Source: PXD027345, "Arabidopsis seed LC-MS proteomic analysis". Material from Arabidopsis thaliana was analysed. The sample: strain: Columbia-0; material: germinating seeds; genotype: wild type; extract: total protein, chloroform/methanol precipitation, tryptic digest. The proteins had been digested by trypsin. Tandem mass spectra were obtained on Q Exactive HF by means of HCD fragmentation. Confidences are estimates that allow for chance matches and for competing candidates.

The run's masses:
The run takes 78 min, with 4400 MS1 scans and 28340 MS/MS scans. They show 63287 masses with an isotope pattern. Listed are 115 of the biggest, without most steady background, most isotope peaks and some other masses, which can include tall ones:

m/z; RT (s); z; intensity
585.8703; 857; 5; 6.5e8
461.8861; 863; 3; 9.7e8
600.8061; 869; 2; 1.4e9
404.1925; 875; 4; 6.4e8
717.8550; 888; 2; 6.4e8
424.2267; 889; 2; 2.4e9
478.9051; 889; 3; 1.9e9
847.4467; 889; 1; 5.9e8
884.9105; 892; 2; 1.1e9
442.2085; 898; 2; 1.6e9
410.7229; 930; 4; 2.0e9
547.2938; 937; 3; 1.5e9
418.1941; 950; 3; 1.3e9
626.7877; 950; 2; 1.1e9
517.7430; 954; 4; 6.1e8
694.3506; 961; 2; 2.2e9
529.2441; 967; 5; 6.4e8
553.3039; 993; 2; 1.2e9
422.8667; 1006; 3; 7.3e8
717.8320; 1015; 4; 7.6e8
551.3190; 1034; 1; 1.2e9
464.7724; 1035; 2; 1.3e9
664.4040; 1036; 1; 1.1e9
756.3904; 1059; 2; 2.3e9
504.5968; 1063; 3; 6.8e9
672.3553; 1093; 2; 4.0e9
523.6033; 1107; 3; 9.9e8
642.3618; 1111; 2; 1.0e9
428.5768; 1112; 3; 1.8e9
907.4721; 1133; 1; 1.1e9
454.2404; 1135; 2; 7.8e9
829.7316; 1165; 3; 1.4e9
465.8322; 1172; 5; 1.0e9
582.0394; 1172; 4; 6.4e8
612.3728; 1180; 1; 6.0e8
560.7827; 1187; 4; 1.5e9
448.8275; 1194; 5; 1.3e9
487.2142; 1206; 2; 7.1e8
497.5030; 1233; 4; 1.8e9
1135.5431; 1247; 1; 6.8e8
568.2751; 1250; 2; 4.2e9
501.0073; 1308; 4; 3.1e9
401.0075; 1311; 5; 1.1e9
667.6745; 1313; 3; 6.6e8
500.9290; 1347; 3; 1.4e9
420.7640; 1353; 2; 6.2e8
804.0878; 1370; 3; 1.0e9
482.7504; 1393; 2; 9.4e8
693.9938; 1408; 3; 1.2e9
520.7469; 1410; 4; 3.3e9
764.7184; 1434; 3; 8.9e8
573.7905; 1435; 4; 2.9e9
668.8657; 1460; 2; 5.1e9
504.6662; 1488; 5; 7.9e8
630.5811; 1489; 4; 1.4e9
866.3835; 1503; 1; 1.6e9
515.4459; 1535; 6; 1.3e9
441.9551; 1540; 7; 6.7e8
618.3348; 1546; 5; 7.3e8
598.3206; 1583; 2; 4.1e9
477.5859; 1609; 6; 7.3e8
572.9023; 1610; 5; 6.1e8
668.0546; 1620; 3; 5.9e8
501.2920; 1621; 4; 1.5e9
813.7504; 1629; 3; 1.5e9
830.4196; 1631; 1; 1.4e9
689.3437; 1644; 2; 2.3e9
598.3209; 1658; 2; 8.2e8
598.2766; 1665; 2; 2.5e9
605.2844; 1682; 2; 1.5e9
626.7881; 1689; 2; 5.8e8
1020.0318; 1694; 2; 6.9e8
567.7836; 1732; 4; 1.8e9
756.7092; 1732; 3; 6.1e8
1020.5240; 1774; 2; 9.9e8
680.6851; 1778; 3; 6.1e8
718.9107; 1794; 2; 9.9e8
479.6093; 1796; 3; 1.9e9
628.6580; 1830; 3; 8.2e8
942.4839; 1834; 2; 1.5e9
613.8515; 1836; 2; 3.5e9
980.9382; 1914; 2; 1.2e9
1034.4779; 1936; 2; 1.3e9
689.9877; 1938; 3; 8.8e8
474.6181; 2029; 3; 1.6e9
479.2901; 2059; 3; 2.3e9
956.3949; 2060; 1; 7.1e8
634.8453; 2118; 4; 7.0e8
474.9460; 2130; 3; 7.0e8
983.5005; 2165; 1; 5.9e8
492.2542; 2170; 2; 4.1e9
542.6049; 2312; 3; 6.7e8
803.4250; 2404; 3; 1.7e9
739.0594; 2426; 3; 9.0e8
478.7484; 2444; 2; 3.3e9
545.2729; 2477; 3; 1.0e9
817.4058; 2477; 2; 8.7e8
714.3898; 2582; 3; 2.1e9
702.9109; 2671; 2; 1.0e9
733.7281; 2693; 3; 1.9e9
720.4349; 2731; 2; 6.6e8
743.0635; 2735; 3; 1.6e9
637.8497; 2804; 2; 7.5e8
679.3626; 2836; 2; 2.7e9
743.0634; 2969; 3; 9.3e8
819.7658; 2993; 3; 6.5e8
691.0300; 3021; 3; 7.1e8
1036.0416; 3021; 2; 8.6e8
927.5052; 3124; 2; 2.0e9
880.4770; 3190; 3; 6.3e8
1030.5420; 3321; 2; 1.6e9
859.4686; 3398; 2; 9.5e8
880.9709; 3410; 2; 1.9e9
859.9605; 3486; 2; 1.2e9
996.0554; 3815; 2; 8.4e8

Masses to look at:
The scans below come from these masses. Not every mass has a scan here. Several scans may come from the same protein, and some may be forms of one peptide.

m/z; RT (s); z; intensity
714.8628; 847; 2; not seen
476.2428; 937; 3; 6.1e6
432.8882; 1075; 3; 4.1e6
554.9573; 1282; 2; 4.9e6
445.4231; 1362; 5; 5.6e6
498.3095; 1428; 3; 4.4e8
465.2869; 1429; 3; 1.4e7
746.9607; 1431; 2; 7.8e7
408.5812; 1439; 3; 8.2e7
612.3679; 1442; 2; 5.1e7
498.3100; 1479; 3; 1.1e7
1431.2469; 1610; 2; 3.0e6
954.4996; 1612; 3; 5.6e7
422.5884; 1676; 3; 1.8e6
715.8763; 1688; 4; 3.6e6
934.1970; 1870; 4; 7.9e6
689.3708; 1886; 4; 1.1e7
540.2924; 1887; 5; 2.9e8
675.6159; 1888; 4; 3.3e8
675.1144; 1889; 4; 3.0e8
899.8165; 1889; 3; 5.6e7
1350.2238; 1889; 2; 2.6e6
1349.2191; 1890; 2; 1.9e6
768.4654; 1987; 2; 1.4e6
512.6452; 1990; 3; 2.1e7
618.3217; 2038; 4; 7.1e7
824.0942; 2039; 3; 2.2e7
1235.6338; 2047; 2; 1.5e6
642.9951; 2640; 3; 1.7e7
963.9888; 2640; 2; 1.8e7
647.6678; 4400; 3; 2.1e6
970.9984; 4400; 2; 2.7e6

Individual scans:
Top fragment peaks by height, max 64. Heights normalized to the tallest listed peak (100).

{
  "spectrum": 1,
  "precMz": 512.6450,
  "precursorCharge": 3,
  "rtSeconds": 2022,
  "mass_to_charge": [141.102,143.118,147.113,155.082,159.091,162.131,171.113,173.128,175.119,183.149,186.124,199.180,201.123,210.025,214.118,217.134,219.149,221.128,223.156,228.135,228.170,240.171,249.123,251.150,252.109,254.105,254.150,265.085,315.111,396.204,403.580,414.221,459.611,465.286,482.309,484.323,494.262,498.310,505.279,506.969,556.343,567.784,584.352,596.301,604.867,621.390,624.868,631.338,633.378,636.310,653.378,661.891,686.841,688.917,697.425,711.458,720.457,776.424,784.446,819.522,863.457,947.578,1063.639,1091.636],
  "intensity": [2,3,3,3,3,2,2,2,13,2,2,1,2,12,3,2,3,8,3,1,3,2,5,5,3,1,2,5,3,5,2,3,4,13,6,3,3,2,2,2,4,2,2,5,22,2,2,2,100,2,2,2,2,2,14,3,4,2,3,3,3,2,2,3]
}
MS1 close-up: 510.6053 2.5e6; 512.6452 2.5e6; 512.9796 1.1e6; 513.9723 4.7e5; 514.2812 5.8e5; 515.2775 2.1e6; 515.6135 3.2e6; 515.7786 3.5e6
Ranking:
#1 [Carbamyl]-VKGPFQVVRPPLR: 85%
#2 anything else: 15%
Source protein: 12S seed storage protein CRC (CRC, Q96318)
Annotated peaks: 155.082: GP internal | 175.119: y_1 | 186.124: KG internal | 228.135: QV internal | 254.150: b_2-NH3 | 403.580: y_10^3 | 465.286: y_4-NH3 | 482.309: y_4 | 506.969: p-NH3^3 | 556.343: y_9^2 | 604.867: y_10^2 | 621.390: y_5-NH3 | 624.868: b_11^2 | 633.378: y_11^2 | 688.917: y_12-NH3^2 | 697.425: y_12^2 | 720.457: y_6-NH3 | 819.522: y_7-NH3 | 947.578: y_8-NH3

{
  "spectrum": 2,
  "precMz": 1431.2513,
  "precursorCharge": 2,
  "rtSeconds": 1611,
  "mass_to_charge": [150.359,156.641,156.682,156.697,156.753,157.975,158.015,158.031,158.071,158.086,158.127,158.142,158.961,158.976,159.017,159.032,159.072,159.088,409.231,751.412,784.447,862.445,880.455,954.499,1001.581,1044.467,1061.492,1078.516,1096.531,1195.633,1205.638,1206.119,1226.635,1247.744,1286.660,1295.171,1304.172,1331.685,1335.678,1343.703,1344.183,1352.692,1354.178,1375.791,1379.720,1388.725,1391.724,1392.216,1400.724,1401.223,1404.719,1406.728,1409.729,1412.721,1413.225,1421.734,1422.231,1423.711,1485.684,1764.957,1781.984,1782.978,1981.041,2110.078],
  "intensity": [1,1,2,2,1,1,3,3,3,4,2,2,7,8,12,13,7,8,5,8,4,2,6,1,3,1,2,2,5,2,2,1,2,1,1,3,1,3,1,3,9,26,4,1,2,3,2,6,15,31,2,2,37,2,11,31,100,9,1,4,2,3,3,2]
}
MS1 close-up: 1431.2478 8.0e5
Ranking:
#1 GPFQVVRPPLRQPYESEEWRHPR at M+1: 90%
Source protein: 12S seed storage protein CRC (CRC, Q96318)
Annotated peaks: 409.231: y_3 | 751.412: y_5 | 784.447: b_7 | 862.445: y_6-H2O | 880.455: y_6 | 1078.516: y_8-H2O | 1096.531: y_8 | 1226.635: b_20^2 | 1247.744: b_11 | 1286.660: b_21-NH3^2 | 1295.171: b_21^2 | 1343.703: b_22^2 | 1375.791: b_12 | 1421.734: p-H2O^2 | 1422.231: p-NH3^2 | 1485.684: y_11 | 1764.957: b_15 | 1981.041: b_17 | 2110.078: b_18

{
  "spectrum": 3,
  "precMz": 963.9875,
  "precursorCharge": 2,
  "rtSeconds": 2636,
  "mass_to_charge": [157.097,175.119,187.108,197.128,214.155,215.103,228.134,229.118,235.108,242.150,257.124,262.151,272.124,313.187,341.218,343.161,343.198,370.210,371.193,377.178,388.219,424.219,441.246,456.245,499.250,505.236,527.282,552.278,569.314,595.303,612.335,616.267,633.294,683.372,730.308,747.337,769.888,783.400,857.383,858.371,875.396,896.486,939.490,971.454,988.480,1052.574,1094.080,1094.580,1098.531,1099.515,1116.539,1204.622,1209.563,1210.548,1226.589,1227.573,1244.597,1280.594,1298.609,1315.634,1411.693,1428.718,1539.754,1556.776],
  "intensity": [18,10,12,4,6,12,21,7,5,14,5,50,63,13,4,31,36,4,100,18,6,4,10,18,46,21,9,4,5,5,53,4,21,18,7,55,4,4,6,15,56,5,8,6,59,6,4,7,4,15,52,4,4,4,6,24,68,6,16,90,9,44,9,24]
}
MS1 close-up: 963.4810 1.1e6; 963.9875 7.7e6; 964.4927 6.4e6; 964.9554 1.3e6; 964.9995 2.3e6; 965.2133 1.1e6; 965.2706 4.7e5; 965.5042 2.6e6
Ranking:
#1 [Carbamyl]-IDVQLAQQLQNQQDSR: 90%
Source protein: 12S seed storage protein CRC (CRC, Q96318)
Annotated peaks: 157.097: b_1 | 175.119: y_1 | 187.108: DV-CO internal | 214.155: QL-CO internal | 215.103: DV internal | 228.134: VQ internal | 242.150: QL internal | 257.124: QQ internal | 262.151: y_2 | 272.124: b_2 | 313.187: QLA internal | 341.218: VQL internal | 343.161: DVQ internal | 343.198: a_3 | 370.210: QQL internal | 371.193: b_3 | 377.178: y_3 | 441.246: QLAQ internal | 456.245: DVQL internal | 499.250: b_4 | 505.236: y_4 | 595.303: b_5-NH3 | 612.335: b_5 | 616.267: y_5-NH3 | 633.294: y_5 | 683.372: b_6 | 730.308: y_6-NH3 | 747.337: y_6 | 769.888: y_13-H2O^2 | 857.383: y_7-H2O | 858.371: y_7-NH3 | 875.396: y_7 | 939.490: b_8 | 971.454: y_8-NH3 | 988.480: y_8 | 1052.574: b_9 | 1098.531: y_9-H2O | 1099.515: y_9-NH3 | 1116.539: y_9 | 1226.589: y_10-H2O | 1227.573: y_10-NH3 | 1244.597: y_10 | 1298.609: y_11-NH3 | 1315.634: y_11 | 1411.693: y_12-NH3 | 1428.718: y_12 | 1539.754: y_13-NH3 | 1556.776: y_13

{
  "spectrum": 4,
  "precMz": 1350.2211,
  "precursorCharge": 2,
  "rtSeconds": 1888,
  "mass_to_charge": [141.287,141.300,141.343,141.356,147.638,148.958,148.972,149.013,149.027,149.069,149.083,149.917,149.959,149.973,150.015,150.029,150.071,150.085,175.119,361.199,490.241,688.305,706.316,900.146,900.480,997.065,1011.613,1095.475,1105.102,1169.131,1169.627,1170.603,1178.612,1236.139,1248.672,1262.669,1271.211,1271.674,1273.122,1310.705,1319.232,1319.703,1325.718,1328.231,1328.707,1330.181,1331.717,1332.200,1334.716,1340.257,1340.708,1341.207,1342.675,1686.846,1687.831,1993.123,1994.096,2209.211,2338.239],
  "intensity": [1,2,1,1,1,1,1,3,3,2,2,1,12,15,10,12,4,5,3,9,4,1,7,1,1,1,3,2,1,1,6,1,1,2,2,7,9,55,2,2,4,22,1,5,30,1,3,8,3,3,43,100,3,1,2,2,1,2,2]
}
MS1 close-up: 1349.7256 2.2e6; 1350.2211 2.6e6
Ranking:
#1 VKGPFQVVRPPLRQ[Deamidated]PYESEEWR at M+1: 85%
#2 anything else: 15%
Source protein: 12S seed storage protein CRC (CRC, Q96318)
Annotated peaks: 175.119: y_1 | 361.199: y_2 | 490.241: y_3 | 688.305: y_5-H2O | 706.316: y_5 | 997.065: b_17^2 | 1011.613: b_9 | 1095.475: y_8 | 1105.102: b_19^2 | 1169.627: b_20^2 | 1236.139: y_20^2 | 1262.669: b_21^2 | 1340.708: p-H2O^2 | 1341.207: p-NH3^2 | 1687.831: y_13 | 1993.123: b_17 | 2209.211: b_19 | 2338.239: b_20

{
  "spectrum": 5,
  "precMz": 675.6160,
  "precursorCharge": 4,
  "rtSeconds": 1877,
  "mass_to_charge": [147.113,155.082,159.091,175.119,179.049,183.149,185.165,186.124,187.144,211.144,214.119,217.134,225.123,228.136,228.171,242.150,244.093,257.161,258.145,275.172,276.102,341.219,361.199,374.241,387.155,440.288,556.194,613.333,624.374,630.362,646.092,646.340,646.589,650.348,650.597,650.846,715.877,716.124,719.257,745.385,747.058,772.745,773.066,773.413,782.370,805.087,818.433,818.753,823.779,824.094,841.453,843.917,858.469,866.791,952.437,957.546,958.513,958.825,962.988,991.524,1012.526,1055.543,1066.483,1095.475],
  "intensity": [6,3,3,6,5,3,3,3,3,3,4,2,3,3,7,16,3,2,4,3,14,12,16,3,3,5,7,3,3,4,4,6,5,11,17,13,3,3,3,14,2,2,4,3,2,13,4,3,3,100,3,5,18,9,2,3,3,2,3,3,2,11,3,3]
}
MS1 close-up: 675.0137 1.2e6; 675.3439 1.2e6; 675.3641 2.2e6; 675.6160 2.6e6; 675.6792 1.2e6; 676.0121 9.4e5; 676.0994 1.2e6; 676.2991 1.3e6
Ranking:
#1 VKGPFQVVRPPLRQPYESEEWR at M+2: 90%
Source protein: 12S seed storage protein CRC (CRC, Q96318)
Annotated peaks: 159.091: immonium W | 175.119: y_1 | 211.144: b_2-NH3 | 228.171: b_2 | 361.199: y_2 | 650.348: y_21^4 | 650.597: y_21^4 M+1 | 650.846: y_21^4 M+2 | 805.087: y_19^3 | 824.094: y_20^3 | 843.917: y_13^2 | 866.791: y_21^3 | 962.988: y_15-NH3^2 | 1012.526: y_16-NH3^2 | 1095.475: y_8

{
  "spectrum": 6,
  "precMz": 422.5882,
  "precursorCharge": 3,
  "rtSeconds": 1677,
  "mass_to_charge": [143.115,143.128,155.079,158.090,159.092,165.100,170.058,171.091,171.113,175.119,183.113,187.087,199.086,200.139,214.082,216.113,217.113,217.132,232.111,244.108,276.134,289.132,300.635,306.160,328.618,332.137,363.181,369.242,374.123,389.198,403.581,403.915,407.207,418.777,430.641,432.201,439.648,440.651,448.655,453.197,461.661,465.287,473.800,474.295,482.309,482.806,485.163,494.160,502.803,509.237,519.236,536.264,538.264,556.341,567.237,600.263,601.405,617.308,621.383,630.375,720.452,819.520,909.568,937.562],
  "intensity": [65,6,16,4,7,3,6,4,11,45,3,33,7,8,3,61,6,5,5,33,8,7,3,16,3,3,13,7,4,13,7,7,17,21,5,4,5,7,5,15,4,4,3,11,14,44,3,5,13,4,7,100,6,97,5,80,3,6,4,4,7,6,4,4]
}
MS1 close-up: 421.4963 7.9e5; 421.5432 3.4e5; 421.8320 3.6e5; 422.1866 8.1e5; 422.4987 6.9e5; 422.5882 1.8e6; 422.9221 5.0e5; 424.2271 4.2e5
Compared with scan 1, the neutral mass is about 270.17 Da lighter. The peaks in common include scan 1's y_1, y_4, y_9^2 and y_10^3.
Ranking:
#1 GPFQVVRPPLR: 99%
Source protein: 12S seed storage protein CRC (CRC, Q96318)
Annotated peaks: 155.079: b_2 | 158.090: y_1-NH3 | 175.119: y_1 | 369.242: y_6^2 | 403.581: y_10^3 | 403.915: y_10^3 M+1 | 418.777: y_7^2 | 465.287: y_4-NH3 | 474.295: y_8-NH3^2 | 482.309: y_4 | 482.806: y_8^2 | 556.341: y_9^2 | 621.383: y_5-NH3 | 720.452: y_6-NH3 | 819.520: y_7-NH3

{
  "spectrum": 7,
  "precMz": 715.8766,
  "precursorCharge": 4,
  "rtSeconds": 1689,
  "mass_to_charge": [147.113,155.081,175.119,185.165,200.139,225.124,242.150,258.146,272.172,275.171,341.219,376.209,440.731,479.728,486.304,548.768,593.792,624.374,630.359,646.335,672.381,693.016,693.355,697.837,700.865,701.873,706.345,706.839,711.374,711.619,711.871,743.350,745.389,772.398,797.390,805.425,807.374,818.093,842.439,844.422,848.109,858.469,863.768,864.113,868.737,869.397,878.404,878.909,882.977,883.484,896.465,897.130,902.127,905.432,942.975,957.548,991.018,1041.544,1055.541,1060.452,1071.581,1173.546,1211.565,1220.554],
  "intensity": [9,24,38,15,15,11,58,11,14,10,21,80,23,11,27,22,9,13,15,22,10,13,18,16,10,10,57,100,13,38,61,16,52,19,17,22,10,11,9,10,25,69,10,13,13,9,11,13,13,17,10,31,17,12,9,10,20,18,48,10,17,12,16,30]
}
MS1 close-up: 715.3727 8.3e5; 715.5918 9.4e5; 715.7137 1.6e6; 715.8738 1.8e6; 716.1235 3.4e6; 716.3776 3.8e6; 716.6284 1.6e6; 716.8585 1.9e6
Ranking:
#1 GPFQVVRPPLRQPYESEEWRHPR: 90%
Source protein: 12S seed storage protein CRC (CRC, Q96318)
Annotated peaks: 155.081: b_2 | 175.119: y_1 | 272.172: y_2 | 376.209: y_5^2 | 440.731: y_6^2 | 548.768: y_8^2 | 624.374: b_11^2 | 693.016: y_16^3 | 693.355: y_16^3 M+1 | 711.374: p-H2O^4 | 711.619: p-NH3^4 | 711.871: p-NH3^4 M+1 | 743.350: y_11^2 | 807.374: y_12^2 | 818.093: b_20^3 | 863.768: b_21^3 | 882.977: b_15^2 | 883.484: b_15^2 M+1 | 991.018: b_17^2 | 1055.541: b_18^2

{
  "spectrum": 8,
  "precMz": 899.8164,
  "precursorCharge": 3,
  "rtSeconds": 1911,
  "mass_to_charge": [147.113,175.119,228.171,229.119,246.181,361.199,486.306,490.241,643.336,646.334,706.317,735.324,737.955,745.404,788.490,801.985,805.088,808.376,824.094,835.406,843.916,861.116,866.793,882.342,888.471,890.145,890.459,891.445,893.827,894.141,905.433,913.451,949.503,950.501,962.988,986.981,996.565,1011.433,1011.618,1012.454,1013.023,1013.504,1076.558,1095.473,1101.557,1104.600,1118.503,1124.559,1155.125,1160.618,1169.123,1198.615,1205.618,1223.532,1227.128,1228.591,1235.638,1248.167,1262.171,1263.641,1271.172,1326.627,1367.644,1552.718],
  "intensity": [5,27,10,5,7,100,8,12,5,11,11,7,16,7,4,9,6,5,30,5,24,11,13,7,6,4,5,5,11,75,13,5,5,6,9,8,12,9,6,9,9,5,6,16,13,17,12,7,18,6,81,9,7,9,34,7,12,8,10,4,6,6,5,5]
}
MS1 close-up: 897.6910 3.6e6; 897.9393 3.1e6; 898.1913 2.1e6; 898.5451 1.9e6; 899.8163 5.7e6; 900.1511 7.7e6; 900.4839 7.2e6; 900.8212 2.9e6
Ranking:
#1 VKGPFQVVRPPLRQPYESEEWR: 90%
Source protein: 12S seed storage protein CRC (CRC, Q96318)
Annotated peaks: 175.119: y_1 | 228.171: b_2 | 361.199: y_2 | 490.241: y_3 | 706.317: y_5 | 737.955: b_13^2 | 801.985: b_14^2 | 805.088: y_19^3 | 824.094: y_20^3 | 835.406: y_13-NH3^2 | 843.916: y_13^2 | 866.793: y_21^3 | 894.141: p-NH3^3 | 913.451: y_14-NH3^2 | 962.988: y_15-NH3^2 | 996.565: b_17^2 | 1011.618: b_9 | 1076.558: y_17-NH3^2 | 1095.473: y_8 | 1104.600: b_19^2 | 1160.618: b_20-NH3^2 | 1169.123: b_20^2 | 1198.615: y_19-NH3^2 | 1223.532: y_9 | 1227.128: y_20-NH3^2 | 1235.638: y_20^2 | 1262.171: b_21^2

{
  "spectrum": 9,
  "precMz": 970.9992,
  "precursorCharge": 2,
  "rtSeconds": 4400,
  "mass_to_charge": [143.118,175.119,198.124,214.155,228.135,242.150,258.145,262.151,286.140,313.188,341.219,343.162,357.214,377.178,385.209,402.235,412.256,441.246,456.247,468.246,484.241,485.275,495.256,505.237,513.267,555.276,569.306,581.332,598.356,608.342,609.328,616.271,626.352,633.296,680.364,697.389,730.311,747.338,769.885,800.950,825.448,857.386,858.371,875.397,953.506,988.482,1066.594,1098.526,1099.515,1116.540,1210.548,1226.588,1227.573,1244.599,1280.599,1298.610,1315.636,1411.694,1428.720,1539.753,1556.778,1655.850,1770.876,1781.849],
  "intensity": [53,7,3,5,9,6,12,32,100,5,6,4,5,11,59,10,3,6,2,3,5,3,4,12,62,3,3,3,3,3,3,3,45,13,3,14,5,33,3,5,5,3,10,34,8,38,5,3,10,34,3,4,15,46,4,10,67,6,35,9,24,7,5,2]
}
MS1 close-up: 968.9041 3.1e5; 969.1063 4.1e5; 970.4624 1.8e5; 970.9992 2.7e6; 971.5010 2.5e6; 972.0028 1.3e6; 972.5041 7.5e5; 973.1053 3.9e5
Compared with scan 3, the neutral mass is about 14.02 Da heavier. Shared peaks include scan 3's y_6, y_7, y_8, y_9, y_10, y_11, y_12 and y_13. Moved by the same mass: that scan's b_2 to 286.140, b_3 to 385.209, b_4 to 513.267, b_5 to 626.352, b_6 to 697.389.
Ranking:
#1 [Carbamidomethyl]-IDVQLAQQLQNQQDSR: 85%
#2 anything else: 15%
Source protein: 12S seed storage protein CRC (CRC, Q96318)
Annotated peaks: 143.118: a_1 | 175.119: y_1 | 214.155: QL-CO internal | 228.135: VQ internal | 242.150: QL internal | 258.145: a_2 | 262.151: y_2 | 286.140: b_2 | 313.188: QLA internal | 341.219: VQL internal | 343.162: DVQ internal | 357.214: a_3 | 377.178: y_3 | 385.209: b_3 | 412.256: VQLA internal | 441.246: QLAQ internal | 456.247: DVQL internal | 485.275: a_4 | 495.256: b_4-H2O | 505.237: y_4 | 513.267: b_4 | 598.356: a_5 | 608.342: b_5-H2O | 609.328: b_5-NH3 | 616.271: y_5-NH3 | 626.352: b_5 | 633.296: y_5 | 680.364: b_6-NH3 | 697.389: b_6 | 730.311: y_6-NH3 | 747.338: y_6 | 769.885: y_13-H2O^2 | 825.448: b_7 | 857.386: y_7-H2O | 858.371: y_7-NH3 | 875.397: y_7 | 953.506: b_8 | 988.482: y_8 | 1066.594: b_9 | 1098.526: y_9-H2O | 1099.515: y_9-NH3 | 1116.540: y_9 | 1226.588: y_10-H2O | 1227.573: y_10-NH3 | 1244.599: y_10 | 1298.610: y_11-NH3 | 1315.636: y_11 | 1411.694: y_12-NH3 | 1428.720: y_12 | 1539.753: y_13-NH3 | 1556.778: y_13 | 1655.850: y_14 | 1770.876: y_15

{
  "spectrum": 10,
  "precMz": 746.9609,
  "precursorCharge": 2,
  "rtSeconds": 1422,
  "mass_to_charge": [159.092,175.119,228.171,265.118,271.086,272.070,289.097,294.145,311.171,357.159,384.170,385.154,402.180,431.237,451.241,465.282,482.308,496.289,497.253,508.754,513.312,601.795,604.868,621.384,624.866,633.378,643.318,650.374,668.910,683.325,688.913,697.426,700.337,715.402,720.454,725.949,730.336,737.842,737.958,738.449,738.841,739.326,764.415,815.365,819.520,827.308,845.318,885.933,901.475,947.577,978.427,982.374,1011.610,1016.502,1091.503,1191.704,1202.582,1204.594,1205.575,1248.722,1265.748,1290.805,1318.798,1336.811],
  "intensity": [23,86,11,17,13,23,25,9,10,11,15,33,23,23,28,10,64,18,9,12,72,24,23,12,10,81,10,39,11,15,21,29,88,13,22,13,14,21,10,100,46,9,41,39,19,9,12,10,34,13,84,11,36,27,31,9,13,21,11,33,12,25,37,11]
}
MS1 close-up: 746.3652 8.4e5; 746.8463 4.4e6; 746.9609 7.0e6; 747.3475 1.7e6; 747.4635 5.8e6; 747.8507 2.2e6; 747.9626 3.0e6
Compared with scan 1, the neutral mass is about 43.01 Da lighter. The peaks in common include that scan's y_1, y_4, y_10^2, y_11^2 and y_12^2.
Ranking:
#1 VKGPFQVVRPPLR: 90%
Source protein: 12S seed storage protein CRC (CRC, Q96318)
Annotated peaks: 175.119: y_1 | 228.171: b_2 | 465.282: y_4-NH3 | 482.308: y_4 | 604.868: y_10^2 | 621.384: y_5-NH3 | 624.866: y_11-NH3^2 | 633.378: y_11^2 | 688.913: y_12-NH3^2 | 697.426: y_12^2 | 720.454: y_6-NH3 | 737.958: p-H2O^2 | 738.449: p-NH3^2 | 819.520: y_7-NH3 | 947.577: y_8-NH3 | 1011.610: b_9 | 1191.704: y_10-NH3 | 1248.722: y_11-NH3 | 1265.748: y_11 | 1290.805: a_12 | 1318.798: b_12
Looks chimeric with: QC[Carbamidomethyl]LIYDGPDANAR [z=2] - 289.097: b_2 | 402.180: b_3 | 431.237: y_4 | 643.318: y_6 | 700.337: y_7 | 815.365: y_8 | 978.427: y_9 | 1204.594: y_11

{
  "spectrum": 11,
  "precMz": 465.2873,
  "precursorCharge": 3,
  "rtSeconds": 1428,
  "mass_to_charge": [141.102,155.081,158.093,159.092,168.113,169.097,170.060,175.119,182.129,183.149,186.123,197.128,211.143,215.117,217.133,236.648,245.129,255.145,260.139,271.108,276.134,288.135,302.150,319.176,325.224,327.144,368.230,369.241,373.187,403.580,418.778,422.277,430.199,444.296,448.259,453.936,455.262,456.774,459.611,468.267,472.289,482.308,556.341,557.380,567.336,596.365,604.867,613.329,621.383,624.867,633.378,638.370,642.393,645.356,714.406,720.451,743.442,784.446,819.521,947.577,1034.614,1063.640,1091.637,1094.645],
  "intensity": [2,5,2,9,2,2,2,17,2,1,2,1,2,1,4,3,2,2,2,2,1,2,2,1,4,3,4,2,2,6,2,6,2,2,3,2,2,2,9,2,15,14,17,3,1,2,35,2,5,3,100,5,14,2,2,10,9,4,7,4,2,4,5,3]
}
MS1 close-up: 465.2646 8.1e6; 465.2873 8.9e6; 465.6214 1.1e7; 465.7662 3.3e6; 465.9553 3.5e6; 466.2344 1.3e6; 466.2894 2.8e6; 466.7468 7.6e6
Against scan 10, this peptide measures about 99.07 Da lighter. Shared peaks include scan 10's y_1, y_4, y_10^2 and y_11^2.
Ranking:
#1 KGPFQVVRPPLR: 99%
Source protein: 12S seed storage protein CRC (CRC, Q96318)
Annotated peaks: 155.081: GP internal | 158.093: y_1-NH3 | 168.113: b_2-H2O | 169.097: b_2-NH3 | 175.119: y_1 | 183.149: PL-CO internal | 186.123: b_2 | 211.143: PL internal | 217.133: PF-CO internal | 245.129: PF internal | 276.134: FQ internal | 302.150: GPF internal | 368.230: y_3-NH3 | 369.241: y_6^2 | 373.187: PFQ internal | 403.580: y_10^3 | 418.778: y_7^2 | 448.259: b_8-NH3^2 | 456.774: b_8^2 | 459.611: p-NH3^3 | 482.308: y_4 | 556.341: y_9^2 | 604.867: y_10^2 | 621.383: y_5-NH3 | 624.867: y_11-NH3^2 | 633.378: y_11^2 | 720.451: y_6-NH3 | 819.521: y_7-NH3 | 947.577: y_8-NH3 | 1094.645: y_9-NH3

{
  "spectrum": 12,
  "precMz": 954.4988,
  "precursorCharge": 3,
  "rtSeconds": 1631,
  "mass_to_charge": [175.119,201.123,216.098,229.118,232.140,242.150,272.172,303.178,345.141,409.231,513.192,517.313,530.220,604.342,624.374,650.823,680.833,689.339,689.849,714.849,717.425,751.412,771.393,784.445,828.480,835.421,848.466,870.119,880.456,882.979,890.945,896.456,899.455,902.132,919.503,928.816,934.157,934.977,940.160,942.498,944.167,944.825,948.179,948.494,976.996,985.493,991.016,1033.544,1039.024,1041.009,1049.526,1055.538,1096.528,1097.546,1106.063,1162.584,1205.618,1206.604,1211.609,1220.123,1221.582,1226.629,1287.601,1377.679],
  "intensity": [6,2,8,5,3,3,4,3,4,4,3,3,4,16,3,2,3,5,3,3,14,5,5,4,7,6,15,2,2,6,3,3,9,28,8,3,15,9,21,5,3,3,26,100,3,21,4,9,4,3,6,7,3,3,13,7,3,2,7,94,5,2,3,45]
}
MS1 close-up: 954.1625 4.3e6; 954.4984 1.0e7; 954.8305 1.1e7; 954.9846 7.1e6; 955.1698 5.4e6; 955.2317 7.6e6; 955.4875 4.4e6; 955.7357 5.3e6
Ranking:
#1 GPFQVVRPPLRQPYESEEWRHPR at M+1: 90%
Source protein: 12S seed storage protein CRC (CRC, Q96318)
Annotated peaks: 175.119: y_1 | 272.172: y_2 | 409.231: y_3 | 624.374: b_11^2 | 751.412: y_5 | 784.445: b_7 | 880.456: y_6 | 882.979: b_15^2 | 948.494: p-NH3^3 | 991.016: b_17^2 | 1039.024: y_16^2 | 1055.538: b_18^2 | 1096.528: y_8 | 1226.629: b_20^2

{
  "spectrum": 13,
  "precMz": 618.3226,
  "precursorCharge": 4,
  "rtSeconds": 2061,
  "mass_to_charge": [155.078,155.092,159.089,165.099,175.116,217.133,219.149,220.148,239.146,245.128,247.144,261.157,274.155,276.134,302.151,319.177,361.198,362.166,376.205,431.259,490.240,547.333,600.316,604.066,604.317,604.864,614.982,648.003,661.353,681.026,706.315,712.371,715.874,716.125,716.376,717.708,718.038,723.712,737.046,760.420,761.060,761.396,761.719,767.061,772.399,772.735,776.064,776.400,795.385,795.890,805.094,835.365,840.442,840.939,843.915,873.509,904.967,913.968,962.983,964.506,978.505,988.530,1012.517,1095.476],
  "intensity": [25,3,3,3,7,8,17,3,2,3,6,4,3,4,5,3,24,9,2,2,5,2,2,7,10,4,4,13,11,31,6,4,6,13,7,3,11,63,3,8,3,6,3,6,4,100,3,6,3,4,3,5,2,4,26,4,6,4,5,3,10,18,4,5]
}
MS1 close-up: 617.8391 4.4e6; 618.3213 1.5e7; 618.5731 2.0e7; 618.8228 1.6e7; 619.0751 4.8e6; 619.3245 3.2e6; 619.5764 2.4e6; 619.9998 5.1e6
Compared with scan 8, this peptide measures about 227.17 Da lighter. The peaks in common include that scan's y_2, y_3, y_5, y_8, y_13^2 and y_19^3.
Ranking:
#1 GPFQVVRPPLRQPYESEEWR: 99%
Source protein: 12S seed storage protein CRC (CRC, Q96318)
Annotated peaks: 217.133: PF-CO internal | 245.128: PF internal | 274.155: a_3 | 276.134: FQ internal | 302.151: b_3 | 361.198: y_2 | 490.240: y_3 | 604.066: y_19^4 | 604.317: y_19^4 M+1 | 614.982: y_14^3 | 648.003: y_15^3 | 681.026: y_16^3 | 706.315: y_5 | 723.712: y_17^3 | 772.735: y_18^3 | 795.385: y_12^2 | 795.890: y_12^2 M+1 | 805.094: y_19^3 | 835.365: y_6 | 843.915: y_13^2 | 962.983: y_15-NH3^2 | 1012.517: y_16-NH3^2 | 1095.476: y_8

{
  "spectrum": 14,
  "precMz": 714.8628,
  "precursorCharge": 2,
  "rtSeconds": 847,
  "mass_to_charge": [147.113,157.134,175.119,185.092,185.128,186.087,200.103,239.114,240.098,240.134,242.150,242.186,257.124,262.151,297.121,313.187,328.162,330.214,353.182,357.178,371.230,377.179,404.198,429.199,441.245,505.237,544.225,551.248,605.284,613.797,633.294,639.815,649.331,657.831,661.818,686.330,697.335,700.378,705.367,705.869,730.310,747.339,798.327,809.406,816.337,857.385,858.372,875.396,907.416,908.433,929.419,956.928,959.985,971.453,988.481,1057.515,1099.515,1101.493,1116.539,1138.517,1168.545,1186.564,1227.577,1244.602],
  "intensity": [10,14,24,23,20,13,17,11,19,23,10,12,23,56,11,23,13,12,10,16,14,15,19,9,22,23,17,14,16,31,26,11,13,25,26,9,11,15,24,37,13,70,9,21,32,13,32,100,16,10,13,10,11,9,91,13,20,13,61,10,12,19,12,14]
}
Against scan 9, the neutral mass is about 512.27 Da lighter. Shared peaks include scan 9's y_3, y_4, y_5, y_6, y_7, y_8, y_9 and y_10.
Ranking:
#1 LAQQLQNQQDSR: 99%
Source protein: 12S seed storage protein CRC (CRC, Q96318)
Annotated peaks: 157.134: a_2 | 175.119: y_1 | 185.128: b_2 | 200.103: AQ internal | 242.150: QL internal | 257.124: QQ internal | 262.151: y_2 | 313.187: b_3 | 328.162: AQQ internal | 377.179: y_3 | 429.199: y_7-H2O^2 | 441.245: b_4 | 505.237: y_4 | 613.797: y_10-H2O^2 | 633.294: y_5 | 730.310: y_6-NH3 | 747.339: y_6 | 857.385: y_7-H2O | 858.372: y_7-NH3 | 875.396: y_7 | 971.453: y_8-NH3 | 988.481: y_8 | 1099.515: y_9-NH3 | 1116.539: y_9 | 1227.577: y_10-NH3 | 1244.602: y_10

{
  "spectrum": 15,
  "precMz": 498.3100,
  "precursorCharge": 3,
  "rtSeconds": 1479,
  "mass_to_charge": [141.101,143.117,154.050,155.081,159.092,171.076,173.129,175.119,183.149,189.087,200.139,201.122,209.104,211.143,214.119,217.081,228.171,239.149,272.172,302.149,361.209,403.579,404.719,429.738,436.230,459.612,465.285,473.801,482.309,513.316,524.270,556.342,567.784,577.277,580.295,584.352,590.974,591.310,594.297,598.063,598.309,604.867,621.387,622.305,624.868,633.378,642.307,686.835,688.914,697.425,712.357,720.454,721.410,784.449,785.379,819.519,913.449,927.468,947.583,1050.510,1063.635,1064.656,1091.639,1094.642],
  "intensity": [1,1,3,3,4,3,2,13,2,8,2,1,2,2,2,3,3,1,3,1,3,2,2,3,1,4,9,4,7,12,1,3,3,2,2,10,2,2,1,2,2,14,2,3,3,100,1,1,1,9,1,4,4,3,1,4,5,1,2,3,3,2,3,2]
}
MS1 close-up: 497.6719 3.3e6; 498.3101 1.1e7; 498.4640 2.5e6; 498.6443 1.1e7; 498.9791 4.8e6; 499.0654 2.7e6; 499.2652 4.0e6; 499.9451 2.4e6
The same neutral mass as scan 10, in a different charge state. Recurring here: scan 10's b_2, y_1, y_4, y_10^2, y_11^2 and y_12^2.
Ranking:
#1 VKGPFQVVRPPLR: 99%
Source protein: 12S seed storage protein CRC (CRC, Q96318)
Annotated peaks: 155.081: GP internal | 175.119: y_1 | 211.143: b_2-NH3 | 228.171: b_2 | 302.149: GPF internal | 403.579: y_10^3 | 465.285: y_4-NH3 | 482.309: y_4 | 556.342: y_9^2 | 604.867: y_10^2 | 621.387: y_5-NH3 | 624.868: y_11-NH3^2 | 633.378: y_11^2 | 688.914: y_12-NH3^2 | 697.425: y_12^2 | 720.454: y_6-NH3 | 819.519: y_7-NH3 | 947.583: y_8-NH3 | 1091.639: b_10-NH3 | 1094.642: y_9-NH3

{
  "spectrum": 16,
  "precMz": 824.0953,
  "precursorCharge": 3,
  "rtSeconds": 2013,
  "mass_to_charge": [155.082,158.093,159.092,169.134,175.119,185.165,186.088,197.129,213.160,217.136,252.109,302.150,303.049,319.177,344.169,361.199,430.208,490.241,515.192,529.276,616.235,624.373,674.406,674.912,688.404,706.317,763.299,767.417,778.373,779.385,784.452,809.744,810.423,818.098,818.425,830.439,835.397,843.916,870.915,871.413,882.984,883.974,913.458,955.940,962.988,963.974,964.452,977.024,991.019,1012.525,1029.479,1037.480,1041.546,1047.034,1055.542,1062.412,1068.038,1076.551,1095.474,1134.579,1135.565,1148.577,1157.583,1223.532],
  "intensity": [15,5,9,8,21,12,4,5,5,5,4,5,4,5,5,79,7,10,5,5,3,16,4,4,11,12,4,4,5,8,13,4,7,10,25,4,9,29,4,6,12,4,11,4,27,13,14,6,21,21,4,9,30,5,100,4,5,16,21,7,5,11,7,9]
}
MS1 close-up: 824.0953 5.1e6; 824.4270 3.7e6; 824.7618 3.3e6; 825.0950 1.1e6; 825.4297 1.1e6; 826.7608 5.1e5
The same neutral mass as scan 13, at another charge. The peaks in common include that scan's b_3, y_2, y_3, y_5, y_8 and y_13^2.
Ranking:
#1 GPFQVVRPPLRQPYESEEWR: 99%
Source protein: 12S seed storage protein CRC (CRC, Q96318)
Annotated peaks: 155.082: b_2 | 158.093: y_1-NH3 | 159.092: immonium W | 175.119: y_1 | 302.150: b_3 | 344.169: y_2-NH3 | 361.199: y_2 | 430.208: b_4 | 490.241: y_3 | 529.276: b_5 | 624.373: b_11^2 | 688.404: b_12^2 | 706.317: y_5 | 767.417: b_7-NH3 | 784.452: b_7 | 818.425: p-NH3^3 | 835.397: y_13-NH3^2 | 843.916: y_13^2 | 882.984: b_15^2 | 913.458: y_14-NH3^2 | 962.988: y_15-NH3^2 | 991.019: b_17^2 | 1012.525: y_16-NH3^2 | 1047.034: b_18-NH3^2 | 1055.542: b_18^2 | 1076.551: y_17-NH3^2 | 1095.474: y_8 | 1148.577: b_19^2 | 1223.532: y_9

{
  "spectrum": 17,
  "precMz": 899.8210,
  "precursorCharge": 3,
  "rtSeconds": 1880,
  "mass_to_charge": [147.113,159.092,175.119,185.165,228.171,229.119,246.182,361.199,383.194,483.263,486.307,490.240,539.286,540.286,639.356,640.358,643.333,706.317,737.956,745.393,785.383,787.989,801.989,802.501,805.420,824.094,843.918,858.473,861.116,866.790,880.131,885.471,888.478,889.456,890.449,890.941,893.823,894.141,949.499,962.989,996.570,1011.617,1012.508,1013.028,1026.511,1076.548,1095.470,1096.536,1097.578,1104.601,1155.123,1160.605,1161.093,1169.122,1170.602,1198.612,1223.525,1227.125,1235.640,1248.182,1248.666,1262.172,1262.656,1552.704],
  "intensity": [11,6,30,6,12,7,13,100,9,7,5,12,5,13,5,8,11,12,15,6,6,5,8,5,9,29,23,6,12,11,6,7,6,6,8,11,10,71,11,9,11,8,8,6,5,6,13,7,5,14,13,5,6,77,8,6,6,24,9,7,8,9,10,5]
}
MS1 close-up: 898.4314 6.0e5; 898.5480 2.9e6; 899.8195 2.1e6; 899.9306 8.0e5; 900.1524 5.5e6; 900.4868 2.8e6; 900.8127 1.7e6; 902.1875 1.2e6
The same precursor as scan 8. Shared peaks include scan 8's y_3, y_5, y_8, y_9, y_13^2, y_20^2, y_20^3 and y_21^3.
Ranking:
#1 VKGPFQVVRPPLRQPYESEEWR: 90%
Source protein: 12S seed storage protein CRC (CRC, Q96318)
Annotated peaks: 159.092: immonium W | 175.119: y_1 | 228.171: b_2 | 361.199: y_2 | 490.240: y_3 | 639.356: b_6-H2O | 706.317: y_5 | 737.956: b_13^2 | 801.989: b_14^2 | 824.094: y_20^3 | 843.918: y_13^2 | 866.790: y_21^3 | 894.141: p-NH3^3 | 962.989: y_15-NH3^2 | 996.570: b_17^2 | 1011.617: b_9 | 1076.548: y_17-NH3^2 | 1095.470: y_8 | 1104.601: b_19^2 | 1160.605: b_20-NH3^2 | 1169.122: b_20^2 | 1198.612: y_19-NH3^2 | 1223.525: y_9 | 1227.125: y_20-NH3^2 | 1235.640: y_20^2 | 1262.172: b_21^2

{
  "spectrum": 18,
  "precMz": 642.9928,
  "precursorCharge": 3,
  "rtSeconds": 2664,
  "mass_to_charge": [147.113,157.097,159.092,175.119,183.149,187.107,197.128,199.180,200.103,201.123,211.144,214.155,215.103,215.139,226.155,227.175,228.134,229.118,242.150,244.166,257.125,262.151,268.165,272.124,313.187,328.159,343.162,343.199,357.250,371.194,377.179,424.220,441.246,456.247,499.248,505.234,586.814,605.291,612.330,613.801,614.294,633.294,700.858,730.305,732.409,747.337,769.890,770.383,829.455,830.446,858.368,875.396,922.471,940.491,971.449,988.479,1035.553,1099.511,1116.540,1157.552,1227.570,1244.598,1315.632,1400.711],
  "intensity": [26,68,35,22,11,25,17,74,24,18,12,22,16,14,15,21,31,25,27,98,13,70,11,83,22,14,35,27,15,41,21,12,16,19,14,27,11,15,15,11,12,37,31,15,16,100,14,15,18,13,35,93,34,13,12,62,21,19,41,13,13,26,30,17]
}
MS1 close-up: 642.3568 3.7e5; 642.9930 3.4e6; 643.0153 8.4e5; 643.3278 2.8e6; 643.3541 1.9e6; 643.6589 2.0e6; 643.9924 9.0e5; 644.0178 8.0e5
Same neutral mass as scan 3, in a different charge state and at about the same time. Shared peaks include that scan's y_4, y_5, y_6, y_7, y_8, y_9, y_10 and y_11.
Ranking:
#1 [Carbamyl]-IDVQLAQQLQNQQDSR: 80%
#2 anything else: 20%
Source protein: 12S seed storage protein CRC (CRC, Q96318), if the peptide is right
Annotated peaks: 157.097: b_1 | 175.119: y_1 | 187.107: DV-CO internal | 200.103: AQ internal | 214.155: QL-CO internal | 215.103: DV internal | 228.134: VQ internal | 242.150: QL internal | 257.125: QQ internal | 262.151: y_2 | 272.124: b_2 | 313.187: QLA internal | 328.159: AQQ internal | 343.162: DVQ internal | 343.199: a_3 | 371.194: b_3 | 377.179: y_3 | 441.246: QLAQ internal | 456.247: DVQL internal | 499.248: b_4 | 505.234: y_4 | 612.330: b_5 | 613.801: y_10-H2O^2 | 614.294: y_10-NH3^2 | 633.294: y_5 | 730.305: y_6-NH3 | 747.337: y_6 | 769.890: y_13-H2O^2 | 770.383: y_13-NH3^2 | 858.368: y_7-NH3 | 875.396: y_7 | 922.471: b_8-NH3 | 971.449: y_8-NH3 | 988.479: y_8 | 1035.553: b_9-NH3 | 1099.511: y_9-NH3 | 1116.540: y_9 | 1227.570: y_10-NH3 | 1244.598: y_10 | 1315.632: y_11

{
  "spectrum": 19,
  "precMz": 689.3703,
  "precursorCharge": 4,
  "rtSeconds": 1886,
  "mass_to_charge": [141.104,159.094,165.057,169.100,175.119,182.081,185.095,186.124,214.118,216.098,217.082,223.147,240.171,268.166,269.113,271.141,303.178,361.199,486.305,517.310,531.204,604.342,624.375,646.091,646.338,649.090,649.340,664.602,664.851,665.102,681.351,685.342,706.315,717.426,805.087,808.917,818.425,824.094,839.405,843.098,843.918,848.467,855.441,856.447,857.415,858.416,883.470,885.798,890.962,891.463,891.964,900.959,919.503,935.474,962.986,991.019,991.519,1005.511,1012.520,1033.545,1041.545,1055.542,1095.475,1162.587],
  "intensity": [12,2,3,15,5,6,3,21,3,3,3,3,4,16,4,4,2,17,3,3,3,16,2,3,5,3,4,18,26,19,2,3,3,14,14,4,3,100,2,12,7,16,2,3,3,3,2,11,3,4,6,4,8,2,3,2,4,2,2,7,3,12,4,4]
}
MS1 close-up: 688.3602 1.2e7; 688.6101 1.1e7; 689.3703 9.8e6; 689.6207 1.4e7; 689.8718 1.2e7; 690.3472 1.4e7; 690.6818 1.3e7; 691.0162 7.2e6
Ranking:
#1 VK[Carbamidomethyl]GPFQVVRPPLRQPYESEEWR: 20%
#2 [Carbamidomethyl]-VKGPFQVVRPPLRQPYESEEWR: 15%
#3 anything else: 65%
Positional isomers that this scan does not fully resolve.
Source protein: 12S seed storage protein CRC (CRC, Q96318), if the peptide is right
Annotated peaks (best match): 159.094: immonium W | 175.119: y_1 | 268.166: b_2-NH3 | 361.199: y_2 | 664.602: y_21^4 | 664.851: y_21^4 M+1 | 665.102: y_21^4 M+2 | 706.315: y_5 | 805.087: y_19^3 | 824.094: y_20^3 | 843.918: y_13^2 | 885.798: y_21^3 | 962.986: y_15-NH3^2 | 1012.520: y_16-NH3^2 | 1095.475: y_8

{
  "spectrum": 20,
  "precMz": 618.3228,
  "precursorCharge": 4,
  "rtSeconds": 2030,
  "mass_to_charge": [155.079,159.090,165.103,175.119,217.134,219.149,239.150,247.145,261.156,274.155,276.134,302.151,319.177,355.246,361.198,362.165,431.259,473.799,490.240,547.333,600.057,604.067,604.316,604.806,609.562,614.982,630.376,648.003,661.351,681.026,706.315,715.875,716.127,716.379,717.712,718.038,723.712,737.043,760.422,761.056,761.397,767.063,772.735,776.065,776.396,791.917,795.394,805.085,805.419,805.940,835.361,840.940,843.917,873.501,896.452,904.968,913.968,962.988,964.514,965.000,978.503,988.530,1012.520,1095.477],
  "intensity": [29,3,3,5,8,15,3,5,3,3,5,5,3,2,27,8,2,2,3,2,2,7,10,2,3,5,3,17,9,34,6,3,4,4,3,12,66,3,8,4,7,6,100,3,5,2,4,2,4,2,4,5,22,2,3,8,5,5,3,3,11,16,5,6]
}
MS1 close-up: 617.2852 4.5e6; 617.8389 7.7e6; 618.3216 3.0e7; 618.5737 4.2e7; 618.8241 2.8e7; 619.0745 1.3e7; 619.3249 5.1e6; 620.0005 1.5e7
Same precursor as scan 13. The peaks in common include scan 13's y_13^2, y_14^3, y_15^3, y_16^3, y_17^3, y_18^3, y_19^3 and y_19^4.
Ranking:
#1 GPFQVVRPPLRQPYESEEWR: 99%
Source protein: 12S seed storage protein CRC (CRC, Q96318)
Annotated peaks: 155.079: b_2 | 159.090: immonium W | 175.119: y_1 | 274.155: a_3 | 276.134: FQ internal | 302.151: b_3 | 355.246: VVR internal | 361.198: y_2 | 490.240: y_3 | 604.067: y_19^4 | 604.316: y_19^4 M+1 | 614.982: y_14^3 | 648.003: y_15^3 | 681.026: y_16^3 | 706.315: y_5 | 723.712: y_17^3 | 772.735: y_18^3 | 795.394: y_12^2 | 805.085: y_19^3 | 805.419: y_19^3 M+1 | 835.361: y_6 | 843.917: y_13^2 | 962.988: y_15-NH3^2 | 1012.520: y_16-NH3^2 | 1095.477: y_8

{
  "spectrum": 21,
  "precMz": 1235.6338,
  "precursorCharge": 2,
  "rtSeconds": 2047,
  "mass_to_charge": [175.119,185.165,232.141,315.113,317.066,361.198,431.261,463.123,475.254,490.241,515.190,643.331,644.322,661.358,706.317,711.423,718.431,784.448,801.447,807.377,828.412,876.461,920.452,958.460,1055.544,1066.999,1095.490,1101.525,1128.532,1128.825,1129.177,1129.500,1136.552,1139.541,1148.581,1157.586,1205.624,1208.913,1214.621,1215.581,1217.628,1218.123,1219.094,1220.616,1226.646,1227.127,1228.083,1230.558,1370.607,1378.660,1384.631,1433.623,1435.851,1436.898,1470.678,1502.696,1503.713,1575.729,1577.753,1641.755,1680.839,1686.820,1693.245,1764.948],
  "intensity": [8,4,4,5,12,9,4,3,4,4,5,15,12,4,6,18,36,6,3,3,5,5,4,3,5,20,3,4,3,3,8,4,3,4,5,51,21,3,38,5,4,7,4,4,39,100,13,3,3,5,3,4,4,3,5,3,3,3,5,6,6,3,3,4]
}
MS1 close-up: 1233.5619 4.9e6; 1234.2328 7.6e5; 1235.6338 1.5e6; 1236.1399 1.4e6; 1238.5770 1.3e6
Same neutral mass as scan 13, in a different charge state and at about the same time. Recurring here: that scan's y_2, y_3 and y_5.
Ranking:
#1 GPFQVVRPPLRQPYESEEWR: 90%
Source protein: 12S seed storage protein CRC (CRC, Q96318)
Annotated peaks: 175.119: y_1 | 361.198: y_2 | 490.241: y_3 | 706.317: y_5 | 784.448: b_7 | 1055.544: b_18^2 | 1148.581: b_19^2 | 1227.127: p-NH3^2 | 1686.820: y_13 | 1764.948: b_15

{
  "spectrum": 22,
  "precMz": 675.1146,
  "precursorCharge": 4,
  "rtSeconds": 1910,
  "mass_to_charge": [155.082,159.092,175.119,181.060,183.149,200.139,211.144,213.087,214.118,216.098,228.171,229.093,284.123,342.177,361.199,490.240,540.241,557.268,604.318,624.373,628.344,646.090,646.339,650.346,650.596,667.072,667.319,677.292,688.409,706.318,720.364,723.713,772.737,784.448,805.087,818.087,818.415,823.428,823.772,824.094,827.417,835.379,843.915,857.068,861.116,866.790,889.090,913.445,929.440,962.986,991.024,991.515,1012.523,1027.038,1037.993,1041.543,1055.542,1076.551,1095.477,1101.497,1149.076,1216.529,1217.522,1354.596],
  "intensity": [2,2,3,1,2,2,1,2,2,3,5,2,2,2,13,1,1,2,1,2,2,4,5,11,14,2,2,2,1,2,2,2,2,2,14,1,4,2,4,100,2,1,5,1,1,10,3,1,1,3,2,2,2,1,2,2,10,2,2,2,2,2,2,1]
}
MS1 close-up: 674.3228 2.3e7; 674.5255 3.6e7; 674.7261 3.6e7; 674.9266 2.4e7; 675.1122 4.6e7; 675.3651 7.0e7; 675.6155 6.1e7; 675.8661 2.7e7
The same neutral mass as scan 8, in a different charge state and at about the same time. Shared peaks include scan 8's y_2, y_3, y_5, y_8, y_13^2, y_19^3, y_20^3 and y_21^3.
Ranking:
#1 VKGPFQVVRPPLRQPYESEEWR: 99%
Source protein: 12S seed storage protein CRC (CRC, Q96318)
Annotated peaks: 155.082: GP internal | 159.092: immonium W | 175.119: y_1 | 211.144: b_2-NH3 | 228.171: b_2 | 361.199: y_2 | 490.240: y_3 | 650.346: y_21^4 | 650.596: y_21^4 M+1 | 706.318: y_5 | 723.713: y_17^3 | 772.737: y_18^3 | 805.087: y_19^3 | 824.094: y_20^3 | 843.915: y_13^2 | 866.790: y_21^3 | 962.986: y_15-NH3^2 | 1012.523: y_16-NH3^2 | 1076.551: y_17-NH3^2 | 1095.477: y_8

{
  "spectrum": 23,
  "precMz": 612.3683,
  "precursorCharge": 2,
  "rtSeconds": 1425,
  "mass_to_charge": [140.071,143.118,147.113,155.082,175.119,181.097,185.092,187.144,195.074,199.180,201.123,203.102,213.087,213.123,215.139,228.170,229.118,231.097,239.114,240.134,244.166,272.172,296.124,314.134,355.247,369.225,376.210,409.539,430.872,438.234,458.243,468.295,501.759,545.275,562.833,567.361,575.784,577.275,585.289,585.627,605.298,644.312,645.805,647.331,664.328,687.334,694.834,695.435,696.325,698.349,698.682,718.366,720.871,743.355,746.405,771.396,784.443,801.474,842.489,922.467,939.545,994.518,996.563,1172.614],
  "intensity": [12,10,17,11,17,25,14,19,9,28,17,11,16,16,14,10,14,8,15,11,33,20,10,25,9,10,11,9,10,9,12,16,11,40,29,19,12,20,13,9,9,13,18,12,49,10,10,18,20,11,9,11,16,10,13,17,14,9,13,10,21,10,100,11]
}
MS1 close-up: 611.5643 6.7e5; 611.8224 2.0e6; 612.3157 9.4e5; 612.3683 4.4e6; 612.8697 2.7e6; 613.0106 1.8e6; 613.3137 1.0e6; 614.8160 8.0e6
Compared with scan 10, this peptide measures about 269.19 Da lighter. Shared peaks include scan 10's b_2. Moved by the same mass, divided by the ion's charge: that scan's y_4 to 213.123 (y_2 here), y_11 to 996.563 (y_9 here), y_12^2 to 562.833 (y_10^2 here).
Ranking:
#1 VKGPFQVVRPP: 99%
Source protein: 12S seed storage protein CRC (CRC, Q96318)
Annotated peaks: 213.123: y_2 | 228.170: b_2 | 355.247: VVR internal | 369.225: y_3 | 468.295: y_4 | 562.833: y_10^2 | 567.361: y_5 | 842.489: y_7 | 939.545: y_8 | 996.563: y_9

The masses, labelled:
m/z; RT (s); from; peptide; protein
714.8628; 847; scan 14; LAQQLQNQQDSR; CRC
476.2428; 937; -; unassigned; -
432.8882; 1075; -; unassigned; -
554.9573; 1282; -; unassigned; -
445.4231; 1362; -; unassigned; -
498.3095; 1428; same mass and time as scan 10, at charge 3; VKGPFQVVRPPLR; CRC
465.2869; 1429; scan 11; KGPFQVVRPPLR; CRC
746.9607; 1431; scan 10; VKGPFQVVRPPLR; CRC
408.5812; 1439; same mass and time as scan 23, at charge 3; VKGPFQVVRPP; CRC
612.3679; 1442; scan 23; VKGPFQVVRPP; CRC
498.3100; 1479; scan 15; VKGPFQVVRPPLR; CRC
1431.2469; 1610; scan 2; GPFQVVRPPLRQPYESEEWRHPR at M+1; CRC
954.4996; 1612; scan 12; GPFQVVRPPLRQPYESEEWRHPR at M+1; CRC
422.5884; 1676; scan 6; GPFQVVRPPLR; CRC
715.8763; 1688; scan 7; GPFQVVRPPLRQPYESEEWRHPR; CRC
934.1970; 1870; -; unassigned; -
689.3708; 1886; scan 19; VK[Carbamidomethyl]GPFQVVRPPLRQPYESEEWR (only a guess); CRC, if the peptide is right
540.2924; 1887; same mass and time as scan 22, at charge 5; VKGPFQVVRPPLRQPYESEEWR; CRC
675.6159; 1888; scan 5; VKGPFQVVRPPLRQPYESEEWR at M+2; CRC
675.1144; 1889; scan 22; VKGPFQVVRPPLRQPYESEEWR; CRC
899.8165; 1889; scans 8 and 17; VKGPFQVVRPPLRQPYESEEWR; CRC
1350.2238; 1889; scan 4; VKGPFQVVRPPLRQ[Deamidated]PYESEEWR at M+1; CRC
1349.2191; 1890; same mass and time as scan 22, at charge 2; VKGPFQVVRPPLRQPYESEEWR; CRC
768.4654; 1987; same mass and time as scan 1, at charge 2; [Carbamyl]-VKGPFQVVRPPLR; CRC
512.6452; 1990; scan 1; [Carbamyl]-VKGPFQVVRPPLR; CRC
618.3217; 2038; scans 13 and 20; GPFQVVRPPLRQPYESEEWR; CRC
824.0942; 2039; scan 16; GPFQVVRPPLRQPYESEEWR; CRC
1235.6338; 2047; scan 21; GPFQVVRPPLRQPYESEEWR; CRC
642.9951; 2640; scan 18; [Carbamyl]-IDVQLAQQLQNQQDSR (uncertain); CRC, if the peptide is right
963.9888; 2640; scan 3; [Carbamyl]-IDVQLAQQLQNQQDSR; CRC
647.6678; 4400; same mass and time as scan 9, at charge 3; [Carbamidomethyl]-IDVQLAQQLQNQQDSR; CRC
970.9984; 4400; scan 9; [Carbamidomethyl]-IDVQLAQQLQNQQDSR; CRC

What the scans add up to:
- Scans 1, 2, 3, 4, 5, 6, 7, 8, 9, 10, 11, 12, 13, 14, 15, 16, 17, 20, 21, 22 and 23: 9 peptides of 12S seed storage protein CRC (CRC, Q96318). These scans cover residues 283-298 and 304-328 of its 524 residues. Scans 18 and 19 may belong here too.